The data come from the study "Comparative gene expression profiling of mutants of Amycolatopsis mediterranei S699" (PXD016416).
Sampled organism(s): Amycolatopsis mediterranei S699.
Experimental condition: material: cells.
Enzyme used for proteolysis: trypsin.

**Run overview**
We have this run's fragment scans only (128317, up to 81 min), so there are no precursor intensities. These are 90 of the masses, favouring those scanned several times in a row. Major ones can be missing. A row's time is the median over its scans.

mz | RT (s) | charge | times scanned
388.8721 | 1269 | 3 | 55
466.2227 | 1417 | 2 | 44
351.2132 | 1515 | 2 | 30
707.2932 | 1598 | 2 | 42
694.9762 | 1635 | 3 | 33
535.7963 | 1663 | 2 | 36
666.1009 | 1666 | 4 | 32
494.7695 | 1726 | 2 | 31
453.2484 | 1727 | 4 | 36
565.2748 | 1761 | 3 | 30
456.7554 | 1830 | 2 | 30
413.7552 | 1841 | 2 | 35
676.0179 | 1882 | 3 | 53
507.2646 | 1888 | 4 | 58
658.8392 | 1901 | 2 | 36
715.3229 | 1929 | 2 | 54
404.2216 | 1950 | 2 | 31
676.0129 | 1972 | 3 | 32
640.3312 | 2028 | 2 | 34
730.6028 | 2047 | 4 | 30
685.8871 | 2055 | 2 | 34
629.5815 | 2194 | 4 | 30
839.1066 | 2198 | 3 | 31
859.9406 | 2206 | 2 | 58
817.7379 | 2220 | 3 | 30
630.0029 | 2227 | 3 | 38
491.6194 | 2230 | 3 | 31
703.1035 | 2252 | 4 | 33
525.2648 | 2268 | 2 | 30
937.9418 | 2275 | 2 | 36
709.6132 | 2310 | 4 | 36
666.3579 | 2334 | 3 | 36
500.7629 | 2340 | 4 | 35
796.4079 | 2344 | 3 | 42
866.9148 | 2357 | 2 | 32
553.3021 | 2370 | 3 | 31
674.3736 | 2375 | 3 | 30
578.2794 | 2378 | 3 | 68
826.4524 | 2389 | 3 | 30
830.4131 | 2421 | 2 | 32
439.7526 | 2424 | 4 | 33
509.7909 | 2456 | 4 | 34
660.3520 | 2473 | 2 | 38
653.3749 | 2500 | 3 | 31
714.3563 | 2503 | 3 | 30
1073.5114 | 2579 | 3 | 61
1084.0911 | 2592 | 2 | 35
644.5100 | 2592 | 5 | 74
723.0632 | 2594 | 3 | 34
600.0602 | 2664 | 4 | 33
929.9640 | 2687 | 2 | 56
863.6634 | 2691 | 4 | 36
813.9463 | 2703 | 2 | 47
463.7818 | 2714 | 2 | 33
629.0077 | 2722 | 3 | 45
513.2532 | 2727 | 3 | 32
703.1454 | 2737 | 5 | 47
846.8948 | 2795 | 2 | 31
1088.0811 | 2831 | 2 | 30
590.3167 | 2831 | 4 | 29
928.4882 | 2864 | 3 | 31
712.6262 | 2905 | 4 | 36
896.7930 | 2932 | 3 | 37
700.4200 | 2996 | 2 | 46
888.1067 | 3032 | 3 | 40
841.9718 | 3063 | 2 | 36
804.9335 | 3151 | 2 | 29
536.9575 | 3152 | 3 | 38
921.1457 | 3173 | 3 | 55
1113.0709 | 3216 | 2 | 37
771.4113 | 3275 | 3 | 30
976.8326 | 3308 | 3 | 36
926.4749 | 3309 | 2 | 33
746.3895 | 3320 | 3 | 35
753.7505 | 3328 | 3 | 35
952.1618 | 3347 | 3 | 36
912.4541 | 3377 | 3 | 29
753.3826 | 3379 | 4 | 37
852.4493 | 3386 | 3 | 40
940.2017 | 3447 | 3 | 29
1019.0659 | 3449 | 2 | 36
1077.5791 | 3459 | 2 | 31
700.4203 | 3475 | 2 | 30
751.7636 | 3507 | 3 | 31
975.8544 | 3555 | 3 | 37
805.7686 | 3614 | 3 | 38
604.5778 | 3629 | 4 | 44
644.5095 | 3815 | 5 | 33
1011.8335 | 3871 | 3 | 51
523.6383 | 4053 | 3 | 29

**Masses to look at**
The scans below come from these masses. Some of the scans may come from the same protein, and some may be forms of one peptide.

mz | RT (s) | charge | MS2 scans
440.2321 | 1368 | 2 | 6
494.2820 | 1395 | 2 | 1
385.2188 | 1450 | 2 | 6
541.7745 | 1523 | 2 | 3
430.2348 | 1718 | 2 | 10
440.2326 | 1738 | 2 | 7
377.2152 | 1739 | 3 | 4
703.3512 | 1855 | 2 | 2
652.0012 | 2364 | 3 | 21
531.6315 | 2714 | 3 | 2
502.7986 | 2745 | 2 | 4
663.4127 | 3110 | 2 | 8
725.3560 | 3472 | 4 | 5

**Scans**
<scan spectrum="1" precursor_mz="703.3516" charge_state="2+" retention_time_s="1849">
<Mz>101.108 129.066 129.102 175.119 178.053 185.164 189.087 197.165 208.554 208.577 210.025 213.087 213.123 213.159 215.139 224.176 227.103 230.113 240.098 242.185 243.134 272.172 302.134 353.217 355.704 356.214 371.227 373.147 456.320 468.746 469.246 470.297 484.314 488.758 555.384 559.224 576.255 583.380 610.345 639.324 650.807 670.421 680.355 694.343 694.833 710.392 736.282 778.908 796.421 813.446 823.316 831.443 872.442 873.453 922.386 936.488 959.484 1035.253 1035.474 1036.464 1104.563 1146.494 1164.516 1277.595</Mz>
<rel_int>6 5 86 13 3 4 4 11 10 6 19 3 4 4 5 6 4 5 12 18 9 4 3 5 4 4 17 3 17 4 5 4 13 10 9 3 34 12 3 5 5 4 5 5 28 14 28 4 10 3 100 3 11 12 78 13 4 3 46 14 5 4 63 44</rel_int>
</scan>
ID: KLEIVSC[+57.0215]PSC[+57.0215]GR 99%
Labelled peaks:
101.108: a1
175.119: y1
185.164: int(IV-CO)
213.159: int(IV)
215.139: int(LE-CO)
224.176: b2-H2O
242.185: b2
243.134: int(LE)
353.217: b3-H2O
371.227: b3
456.320: a4
484.314: b4
555.384: a5
559.224: y5-NH3
576.255: y5
583.380: b5
670.421: b6
694.343: precursor-H2O++
694.833: precursor-NH3++
736.282: y6
823.316: y7
922.386: y8
1035.474: y9
1146.494: y10-H2O
1164.516: y10
1277.595: y11

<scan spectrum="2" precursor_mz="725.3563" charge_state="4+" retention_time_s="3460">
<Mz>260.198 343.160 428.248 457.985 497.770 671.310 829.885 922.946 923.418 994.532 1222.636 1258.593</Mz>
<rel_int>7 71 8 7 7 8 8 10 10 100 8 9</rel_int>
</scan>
ID: ATPEALAESALWEASLFAEHDFHDIK 60% or none of these 40%
Labelled peaks:
260.198: y2
829.885: y14++
922.946: y15++
1258.593: y10

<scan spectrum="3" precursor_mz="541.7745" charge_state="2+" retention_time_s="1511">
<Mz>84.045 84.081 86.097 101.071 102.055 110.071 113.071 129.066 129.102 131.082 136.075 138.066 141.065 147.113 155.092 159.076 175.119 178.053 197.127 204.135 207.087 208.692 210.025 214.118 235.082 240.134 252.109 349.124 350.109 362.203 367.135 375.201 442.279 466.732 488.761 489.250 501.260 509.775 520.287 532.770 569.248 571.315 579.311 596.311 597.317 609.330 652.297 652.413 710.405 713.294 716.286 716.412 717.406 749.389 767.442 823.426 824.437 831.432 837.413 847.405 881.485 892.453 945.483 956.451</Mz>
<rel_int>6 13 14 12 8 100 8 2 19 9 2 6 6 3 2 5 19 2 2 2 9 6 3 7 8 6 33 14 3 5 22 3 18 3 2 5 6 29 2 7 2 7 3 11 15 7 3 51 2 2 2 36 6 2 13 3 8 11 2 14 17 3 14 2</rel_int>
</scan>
ID: HNDPVVM[+15.9949]VR 99%
Labelled peaks:
110.071: Imm-H
175.119: y1
197.127: int(PV)
235.082: b2-NH3
252.109: b2
349.124: b3-H2O
350.109: b3-NH3
367.135: b3
509.775: precursor-CH4SO++
520.287: y4
532.770: precursor-H2O++
652.413: y6-CH4SO
716.412: y6
767.442: y7-CH4SO
831.432: y7
881.485: y8-CH4SO
945.483: y8

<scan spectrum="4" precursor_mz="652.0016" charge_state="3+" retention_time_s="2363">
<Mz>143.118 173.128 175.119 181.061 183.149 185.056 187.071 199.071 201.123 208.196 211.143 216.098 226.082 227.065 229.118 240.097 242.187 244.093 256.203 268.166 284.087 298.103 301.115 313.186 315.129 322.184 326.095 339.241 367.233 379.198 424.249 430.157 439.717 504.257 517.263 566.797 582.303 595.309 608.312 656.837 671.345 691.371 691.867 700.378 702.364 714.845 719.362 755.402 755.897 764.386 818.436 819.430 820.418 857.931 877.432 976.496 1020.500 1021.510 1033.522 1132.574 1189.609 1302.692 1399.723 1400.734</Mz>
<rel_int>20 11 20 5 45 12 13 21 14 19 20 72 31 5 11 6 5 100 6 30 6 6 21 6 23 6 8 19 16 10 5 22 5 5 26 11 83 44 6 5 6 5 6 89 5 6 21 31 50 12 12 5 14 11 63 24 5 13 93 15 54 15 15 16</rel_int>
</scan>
ID: unidentified
Seems to contain ions of: NEGEQPIGVGVGTHPYFR [z=3] - y1 175.119, b2 244.093, b3 301.115, b4 430.157, y4 582.303, y5 719.362, y7 877.432, y8 976.496, y9 1033.522, y11 1189.609, y12 1302.692

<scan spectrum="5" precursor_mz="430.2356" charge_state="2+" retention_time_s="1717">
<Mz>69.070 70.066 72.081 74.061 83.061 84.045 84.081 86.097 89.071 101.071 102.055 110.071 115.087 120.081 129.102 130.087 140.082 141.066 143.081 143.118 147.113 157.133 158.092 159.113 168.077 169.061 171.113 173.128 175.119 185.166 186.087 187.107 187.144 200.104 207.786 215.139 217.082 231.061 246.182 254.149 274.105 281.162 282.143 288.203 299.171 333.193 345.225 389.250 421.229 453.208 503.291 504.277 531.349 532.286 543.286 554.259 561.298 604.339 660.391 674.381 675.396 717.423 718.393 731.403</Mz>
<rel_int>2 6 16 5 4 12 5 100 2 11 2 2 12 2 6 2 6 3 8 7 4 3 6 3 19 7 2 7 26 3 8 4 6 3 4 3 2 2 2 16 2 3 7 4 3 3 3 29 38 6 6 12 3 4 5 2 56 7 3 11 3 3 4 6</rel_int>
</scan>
ID: QGIGDTIR 99%
Labelled peaks:
74.061: Imm-T
84.045: Imm-Q-NH3
86.097: Imm-L/I
101.071: a1
143.118: int(GI-CO)
158.092: a2
168.077: b2-H2O
169.061: b2-NH3
171.113: int(GI)
175.119: y1
186.087: b2
187.144: int(TI-CO)
215.139: int(TI)
217.082: int(DT)
274.105: int(GDT)
281.162: b3-H2O
282.143: b3-NH3
288.203: y2
299.171: b3
389.250: y3
421.229: precursor-H2O++
453.208: b5-H2O
504.277: y4
543.286: y5-H2O
554.259: b6-H2O
561.298: y5
674.381: y6
731.403: y7

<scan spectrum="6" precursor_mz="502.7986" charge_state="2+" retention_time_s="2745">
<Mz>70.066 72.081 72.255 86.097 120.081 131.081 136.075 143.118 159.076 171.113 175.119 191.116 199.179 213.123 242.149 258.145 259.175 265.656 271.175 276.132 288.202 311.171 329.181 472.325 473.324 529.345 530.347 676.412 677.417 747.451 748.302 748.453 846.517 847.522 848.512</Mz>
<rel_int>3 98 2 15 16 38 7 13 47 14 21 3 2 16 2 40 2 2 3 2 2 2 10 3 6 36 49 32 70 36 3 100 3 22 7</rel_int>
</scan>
ID: SAVAFGALLR 99%
Labelled peaks:
72.081: Imm-V
86.097: Imm-L/I
120.081: Imm-F
131.081: a2
143.118: int(AV-CO)
159.076: b2
171.113: int(AV)
175.119: y1
242.149: int(AVA)
258.145: b3
271.175: y2-NH3
276.132: int(AFG)
288.202: y2
311.171: b4-H2O
329.181: b4
472.325: y4
529.345: y5
676.412: y6
747.451: y7
846.517: y8

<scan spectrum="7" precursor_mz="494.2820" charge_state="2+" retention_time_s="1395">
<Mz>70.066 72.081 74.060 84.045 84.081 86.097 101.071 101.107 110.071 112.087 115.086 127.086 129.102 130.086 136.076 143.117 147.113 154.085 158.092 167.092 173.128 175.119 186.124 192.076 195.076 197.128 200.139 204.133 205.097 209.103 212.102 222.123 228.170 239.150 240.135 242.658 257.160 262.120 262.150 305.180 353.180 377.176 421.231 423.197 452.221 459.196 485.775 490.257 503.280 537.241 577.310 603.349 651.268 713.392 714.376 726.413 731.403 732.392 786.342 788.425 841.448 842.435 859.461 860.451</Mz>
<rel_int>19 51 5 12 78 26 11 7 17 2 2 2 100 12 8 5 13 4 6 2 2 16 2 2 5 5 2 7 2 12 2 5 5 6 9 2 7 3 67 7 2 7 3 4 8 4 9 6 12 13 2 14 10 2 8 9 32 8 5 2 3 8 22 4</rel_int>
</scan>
ID: KQQLIDSR 99%
Labelled peaks:
84.045: Imm-Q-NH3
84.081: Imm-K-NH3
86.097: Imm-L/I
101.071: Imm-Q
101.107: a1
112.087: Imm-R-NH3
158.092: y1-NH3
175.119: y1
239.150: b2-H2O
240.135: b2-NH3
257.160: b2
262.150: y2
377.176: y3
421.231: y7-H2O++
490.257: y4
603.349: y5
713.392: y6-H2O
714.376: y6-NH3
726.413: b6
731.403: y6
841.448: y7-H2O
842.435: y7-NH3
859.461: y7

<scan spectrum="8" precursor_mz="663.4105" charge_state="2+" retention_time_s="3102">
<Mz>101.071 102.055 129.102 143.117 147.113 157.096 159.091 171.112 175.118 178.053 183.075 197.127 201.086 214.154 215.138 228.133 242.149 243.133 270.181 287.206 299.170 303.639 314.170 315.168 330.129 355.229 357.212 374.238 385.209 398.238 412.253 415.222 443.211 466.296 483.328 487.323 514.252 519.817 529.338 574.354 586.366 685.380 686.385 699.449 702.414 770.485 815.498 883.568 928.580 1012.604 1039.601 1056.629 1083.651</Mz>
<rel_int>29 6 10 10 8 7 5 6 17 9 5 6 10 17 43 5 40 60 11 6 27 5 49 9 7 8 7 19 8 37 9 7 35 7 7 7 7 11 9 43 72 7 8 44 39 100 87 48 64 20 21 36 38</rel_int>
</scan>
ID: VGIQILQSLNLK 99%
Labelled peaks:
101.071: Imm-Q
129.102: a2
147.113: y1
157.096: b2
270.181: b3
299.170: int(GIQ)
315.168: int(SLN)
357.212: y3-NH3
374.238: y3
398.238: b4
412.253: int(GIQI)
487.323: y4
519.817: y9-H2O++
574.354: y5
685.380: y6-NH3
702.414: y6
815.498: y7
928.580: y8
1056.629: y9

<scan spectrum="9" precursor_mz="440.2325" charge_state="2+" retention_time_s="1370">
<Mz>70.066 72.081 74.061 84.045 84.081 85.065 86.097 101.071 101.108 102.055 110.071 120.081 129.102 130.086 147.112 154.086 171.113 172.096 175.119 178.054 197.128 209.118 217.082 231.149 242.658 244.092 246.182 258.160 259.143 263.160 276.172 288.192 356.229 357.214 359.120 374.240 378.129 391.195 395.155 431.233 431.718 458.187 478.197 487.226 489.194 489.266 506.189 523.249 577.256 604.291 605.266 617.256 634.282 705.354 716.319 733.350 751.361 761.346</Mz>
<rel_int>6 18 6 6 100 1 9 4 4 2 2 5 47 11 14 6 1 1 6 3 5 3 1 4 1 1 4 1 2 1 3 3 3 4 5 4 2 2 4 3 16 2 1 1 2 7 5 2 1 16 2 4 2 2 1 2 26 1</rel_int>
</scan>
ID: KFDDQVK 99%
Labelled peaks:
72.081: Imm-V
84.045: Imm-Q-NH3
84.081: Imm-K-NH3
101.071: Imm-Q
101.108: a1
120.081: Imm-F
129.102: y1-H2O
130.086: y1-NH3
147.112: y1
246.182: y2
258.160: b2-H2O
259.143: b2-NH3
276.172: b2
356.229: y3-H2O
357.214: y3-NH3
359.120: int(DDQ)
374.240: y3
378.129: int(FDD)
391.195: b3
431.718: precursor-NH3++
458.187: int(DDQV)
489.194: b4-NH3
489.266: y4
506.189: int(FDDQ)
604.291: y5
617.256: b5-NH3
634.282: b5
705.354: a6
716.319: b6-NH3
733.350: b6
751.361: y6

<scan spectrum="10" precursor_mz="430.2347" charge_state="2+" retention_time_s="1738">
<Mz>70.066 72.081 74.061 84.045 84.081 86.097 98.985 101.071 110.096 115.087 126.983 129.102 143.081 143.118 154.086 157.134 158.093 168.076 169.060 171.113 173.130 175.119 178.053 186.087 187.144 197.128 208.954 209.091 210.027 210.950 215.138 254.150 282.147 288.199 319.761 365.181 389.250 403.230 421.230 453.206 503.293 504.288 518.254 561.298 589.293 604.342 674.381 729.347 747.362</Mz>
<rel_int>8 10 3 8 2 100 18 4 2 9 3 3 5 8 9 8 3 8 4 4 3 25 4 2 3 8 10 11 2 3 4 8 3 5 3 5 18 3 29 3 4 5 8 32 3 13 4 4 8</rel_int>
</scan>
The same precursor as scan 5 and at about the same time. The peaks in common include that scan's b2, y1, y2, y3, y5 and y6.
ID: QGIGDTIR 99%
Labelled peaks:
74.061: Imm-T
84.045: Imm-Q-NH3
86.097: Imm-L/I
101.071: a1
143.118: int(GI-CO)
158.093: a2
168.076: b2-H2O
169.060: b2-NH3
171.113: int(GI)
175.119: y1
186.087: b2
187.144: int(TI-CO)
197.128: int(TI-H2O)
215.138: int(TI)
282.147: b3-NH3
288.199: y2
389.250: y3
421.230: precursor-H2O++
453.206: b5-H2O
561.298: y5
674.381: y6

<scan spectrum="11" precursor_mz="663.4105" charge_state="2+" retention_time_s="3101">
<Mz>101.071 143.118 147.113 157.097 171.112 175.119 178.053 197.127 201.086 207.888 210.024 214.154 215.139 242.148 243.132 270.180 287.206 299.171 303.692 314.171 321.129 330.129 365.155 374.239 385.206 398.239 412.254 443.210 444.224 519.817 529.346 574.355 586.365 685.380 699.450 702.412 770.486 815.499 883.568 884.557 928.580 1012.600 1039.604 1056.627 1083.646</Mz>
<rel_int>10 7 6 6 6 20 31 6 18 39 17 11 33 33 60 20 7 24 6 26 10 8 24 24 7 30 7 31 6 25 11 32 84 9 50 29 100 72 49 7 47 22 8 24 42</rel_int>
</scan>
Same precursor as scan 8 and at about the same time. Shared peaks include that scan's b3, b4, y1, y3, y5, y6, y7 and y8.
ID: VGIQILQSLNLK 99%
Labelled peaks:
101.071: Imm-Q
147.113: y1
157.097: b2
270.180: b3
299.171: int(GIQ)
374.239: y3
398.239: b4
412.254: int(GIQI)
519.817: y9-H2O++
574.355: y5
685.380: y6-NH3
702.412: y6
815.499: y7
928.580: y8
1039.604: y9-NH3

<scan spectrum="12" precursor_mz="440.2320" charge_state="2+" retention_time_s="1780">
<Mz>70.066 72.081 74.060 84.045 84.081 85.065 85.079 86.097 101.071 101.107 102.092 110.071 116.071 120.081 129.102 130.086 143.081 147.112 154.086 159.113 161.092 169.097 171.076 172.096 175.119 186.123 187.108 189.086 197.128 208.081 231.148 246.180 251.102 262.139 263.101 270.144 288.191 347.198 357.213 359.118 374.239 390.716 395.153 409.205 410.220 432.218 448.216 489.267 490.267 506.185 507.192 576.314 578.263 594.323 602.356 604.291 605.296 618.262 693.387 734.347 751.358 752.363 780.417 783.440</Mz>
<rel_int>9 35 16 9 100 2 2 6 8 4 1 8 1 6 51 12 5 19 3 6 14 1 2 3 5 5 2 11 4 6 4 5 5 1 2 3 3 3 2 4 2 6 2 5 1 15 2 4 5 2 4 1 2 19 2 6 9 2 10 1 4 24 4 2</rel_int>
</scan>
Same precursor as scan 9, but 7 min later. The peaks in common include that scan's y1, y2, y3, y4, y5 and y6.
ID: KFDDQVK 99%
Labelled peaks:
72.081: Imm-V
84.045: Imm-Q-NH3
84.081: Imm-K-NH3
101.071: Imm-Q
101.107: a1
120.081: Imm-F
129.102: y1-H2O
130.086: y1-NH3
147.112: y1
246.180: y2
357.213: y3-NH3
374.239: y3
489.267: y4
604.291: y5
751.358: y6

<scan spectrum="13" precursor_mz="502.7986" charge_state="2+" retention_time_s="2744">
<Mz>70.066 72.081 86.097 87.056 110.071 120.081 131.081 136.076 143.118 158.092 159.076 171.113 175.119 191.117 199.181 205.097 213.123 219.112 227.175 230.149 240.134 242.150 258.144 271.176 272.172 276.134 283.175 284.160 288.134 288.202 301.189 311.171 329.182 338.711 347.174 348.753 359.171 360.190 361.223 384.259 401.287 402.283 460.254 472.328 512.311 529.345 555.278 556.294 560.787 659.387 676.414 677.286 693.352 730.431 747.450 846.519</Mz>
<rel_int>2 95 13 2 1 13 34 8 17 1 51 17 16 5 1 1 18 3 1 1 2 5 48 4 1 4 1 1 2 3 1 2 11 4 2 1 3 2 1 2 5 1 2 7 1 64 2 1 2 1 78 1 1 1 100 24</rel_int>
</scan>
The same precursor as scan 6 and at about the same time. Shared peaks include scan 6's b4, y1, y2, y4, y5, y6, y7 and y8.
ID: SAVAFGALLR 99%
Labelled peaks:
72.081: Imm-V
86.097: Imm-L/I
120.081: Imm-F
131.081: a2
143.118: int(AV-CO)
158.092: y1-NH3
159.076: b2
171.113: int(AV)
175.119: y1
191.117: int(AF-CO)
199.181: int(LL-CO)
205.097: int(FG)
219.112: int(AF)
227.175: int(LL)
230.149: a3
240.134: b3-H2O
242.150: int(AVA)
258.144: b3
271.176: y2-NH3
276.134: int(AFG)
288.202: y2
301.189: a4
311.171: b4-H2O
329.182: b4
338.711: y6++
384.259: y3-NH3
401.287: y3
472.328: y4
529.345: y5
659.387: y6-NH3
676.414: y6
730.431: y7-NH3
747.450: y7
846.519: y8

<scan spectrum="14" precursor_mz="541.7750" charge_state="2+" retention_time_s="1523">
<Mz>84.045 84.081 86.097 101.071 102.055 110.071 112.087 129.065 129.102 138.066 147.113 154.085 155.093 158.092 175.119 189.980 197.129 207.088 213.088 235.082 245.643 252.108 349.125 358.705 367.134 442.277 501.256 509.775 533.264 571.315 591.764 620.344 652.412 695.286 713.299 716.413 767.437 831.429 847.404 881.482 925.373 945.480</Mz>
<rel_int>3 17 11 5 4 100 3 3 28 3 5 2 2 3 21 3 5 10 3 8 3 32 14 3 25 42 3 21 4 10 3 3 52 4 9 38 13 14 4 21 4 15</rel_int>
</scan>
Same precursor as scan 3 and at about the same time. Recurring here: scan 3's b2, b3, y1, y6, y7 and y8.
ID: HNDPVVM[+15.9949]VR 99%
Labelled peaks:
110.071: Imm-H
112.087: Imm-R-NH3
158.092: y1-NH3
175.119: y1
197.129: int(PV)
213.088: int(DP)
235.082: b2-NH3
252.108: b2
349.125: b3-H2O
358.705: y6++
367.134: b3
509.775: precursor-CH4SO++
533.264: precursor-NH3++
652.412: y6-CH4SO
716.413: y6
767.437: y7-CH4SO
831.429: y7
881.482: y8-CH4SO
945.480: y8

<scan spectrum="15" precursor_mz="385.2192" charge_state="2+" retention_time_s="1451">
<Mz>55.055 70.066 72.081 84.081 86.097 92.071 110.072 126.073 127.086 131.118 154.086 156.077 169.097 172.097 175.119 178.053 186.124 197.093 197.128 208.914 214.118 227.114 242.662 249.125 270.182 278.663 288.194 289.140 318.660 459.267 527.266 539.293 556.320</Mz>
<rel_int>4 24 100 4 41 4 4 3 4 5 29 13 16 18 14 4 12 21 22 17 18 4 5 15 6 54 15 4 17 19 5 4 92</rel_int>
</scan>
ID: VNPGNIR 85% or none of these 15%
Labelled peaks:
70.066: Imm-P
72.081: Imm-V
86.097: Imm-L/I
175.119: y1
186.124: a2
197.093: b2-NH3
214.118: b2
278.663: y5++
459.267: y4
539.293: y5-NH3
556.320: y5

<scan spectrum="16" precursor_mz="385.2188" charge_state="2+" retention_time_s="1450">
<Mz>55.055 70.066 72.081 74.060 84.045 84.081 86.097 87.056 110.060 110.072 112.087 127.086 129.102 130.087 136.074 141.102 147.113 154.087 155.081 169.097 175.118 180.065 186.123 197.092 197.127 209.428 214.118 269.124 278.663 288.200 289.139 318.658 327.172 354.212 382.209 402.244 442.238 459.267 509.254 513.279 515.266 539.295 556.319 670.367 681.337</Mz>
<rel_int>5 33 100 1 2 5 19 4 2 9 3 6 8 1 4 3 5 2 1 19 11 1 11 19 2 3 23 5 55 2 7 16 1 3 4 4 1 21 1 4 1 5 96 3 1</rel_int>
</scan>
Same precursor as scan 15 and at about the same time. Shared peaks include that scan's b2, y1, y4, y5 and y5++.
ID: VNPGNIR 99%
Labelled peaks:
70.066: Imm-P
72.081: Imm-V
86.097: Imm-L/I
87.056: Imm-N
112.087: Imm-R-NH3
127.086: int(PG-CO)
155.081: int(PG)
175.118: y1
186.123: a2
197.092: b2-NH3
214.118: b2
269.124: int(NPG)
278.663: y5++
288.200: y2
327.172: y6-NH3++
382.209: int(PGNI)
402.244: y3
442.238: y4-NH3
459.267: y4
539.295: y5-NH3
556.319: y5
670.367: y6

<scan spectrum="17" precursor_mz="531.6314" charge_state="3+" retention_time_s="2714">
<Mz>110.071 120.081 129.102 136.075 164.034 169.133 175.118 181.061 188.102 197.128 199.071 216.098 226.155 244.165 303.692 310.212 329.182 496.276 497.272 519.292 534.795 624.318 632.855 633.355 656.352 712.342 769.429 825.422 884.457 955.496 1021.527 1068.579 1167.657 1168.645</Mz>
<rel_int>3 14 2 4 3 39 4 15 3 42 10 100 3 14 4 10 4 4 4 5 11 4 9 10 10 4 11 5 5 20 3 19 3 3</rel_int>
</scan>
ID: SQIPVIADIHFQPK 99%
Labelled peaks:
110.071: Imm-H
120.081: Imm-F
129.102: y1-H2O
169.133: int(PV-CO)
188.102: a2
197.128: int(PV)
199.071: b2-NH3
216.098: b2
226.155: y2-H2O
244.165: y2
310.212: int(IPV)
329.182: b3
496.276: int(PVIAD)
519.292: y4
534.795: y9++
632.855: y11++
633.355: y11++ M+1
656.352: y5
769.429: y6
884.457: y7
955.496: y8
1068.579: y9
1167.657: y10

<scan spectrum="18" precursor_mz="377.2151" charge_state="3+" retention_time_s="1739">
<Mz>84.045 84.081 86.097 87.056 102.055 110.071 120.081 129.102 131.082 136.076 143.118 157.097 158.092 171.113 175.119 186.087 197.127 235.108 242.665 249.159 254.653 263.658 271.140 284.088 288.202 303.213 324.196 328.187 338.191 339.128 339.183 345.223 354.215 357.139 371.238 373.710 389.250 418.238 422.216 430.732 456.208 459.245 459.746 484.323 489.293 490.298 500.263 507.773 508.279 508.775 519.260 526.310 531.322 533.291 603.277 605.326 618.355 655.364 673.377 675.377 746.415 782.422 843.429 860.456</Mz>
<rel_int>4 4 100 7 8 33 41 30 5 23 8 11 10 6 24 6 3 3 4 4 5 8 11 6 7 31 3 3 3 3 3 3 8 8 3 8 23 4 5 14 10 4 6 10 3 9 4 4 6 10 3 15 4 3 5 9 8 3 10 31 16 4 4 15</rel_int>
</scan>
ID: IGVNAGSLDKR 99%
Labelled peaks:
84.081: Imm-K-NH3
86.097: Imm-L/I
87.056: Imm-N
129.102: int(GV-CO)
143.118: a2
157.097: int(GV)
158.092: y1-NH3
171.113: b2
175.119: y1
186.087: int(NA)
271.140: int(GVN)
303.213: y2
338.191: y6++
373.710: y7++
418.238: y3
422.216: y8-NH3++
430.732: y8++
500.263: y10-NH3++
508.775: y10++
531.322: y4
618.355: y5
675.377: y6
746.415: y7
843.429: y8-NH3
860.456: y8

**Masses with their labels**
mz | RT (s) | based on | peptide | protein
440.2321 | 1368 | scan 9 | KFDDQVK | ispG
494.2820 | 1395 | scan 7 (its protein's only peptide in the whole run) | KQQLIDSR | NAD-dependent nucleoside-diphosphate sugar epimerase (A0A9R0NU46) (rests on one peptide)
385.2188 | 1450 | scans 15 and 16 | VNPGNIR | ispG
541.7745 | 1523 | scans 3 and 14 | HNDPVVM[+15.9949]VR | ispG
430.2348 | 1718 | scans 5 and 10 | QGIGDTIR | ispG
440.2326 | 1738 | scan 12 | KFDDQVK | ispG
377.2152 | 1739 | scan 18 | IGVNAGSLDKR | ispG
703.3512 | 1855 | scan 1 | KLEIVSC[+57.0215]PSC[+57.0215]GR | ispG
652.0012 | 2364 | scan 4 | unknown | -
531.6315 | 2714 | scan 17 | SQIPVIADIHFQPK | ispG
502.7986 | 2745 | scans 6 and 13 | SAVAFGALLR | ispG
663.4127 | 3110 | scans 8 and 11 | VGIQILQSLNLK | ispG
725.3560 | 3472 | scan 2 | ATPEALAESALWEASLFAEHDFHDIK (uncertain) | ispG, if the peptide is right

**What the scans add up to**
- Scans 1, 3, 5, 6, 8, 9, 10, 11, 12, 13, 14, 15, 16, 17 and 18: 9 peptides of 4-hydroxy-3-methylbut-2-en-1-yl diphosphate synthase (flavodoxin) (ispG, A0A9R0U7D7). These scans cover residues 94-107, 122-135, 150-160, 198-206, 236-253, 266-277 and 280-291 of its 389 residues. Scan 2 may belong here too.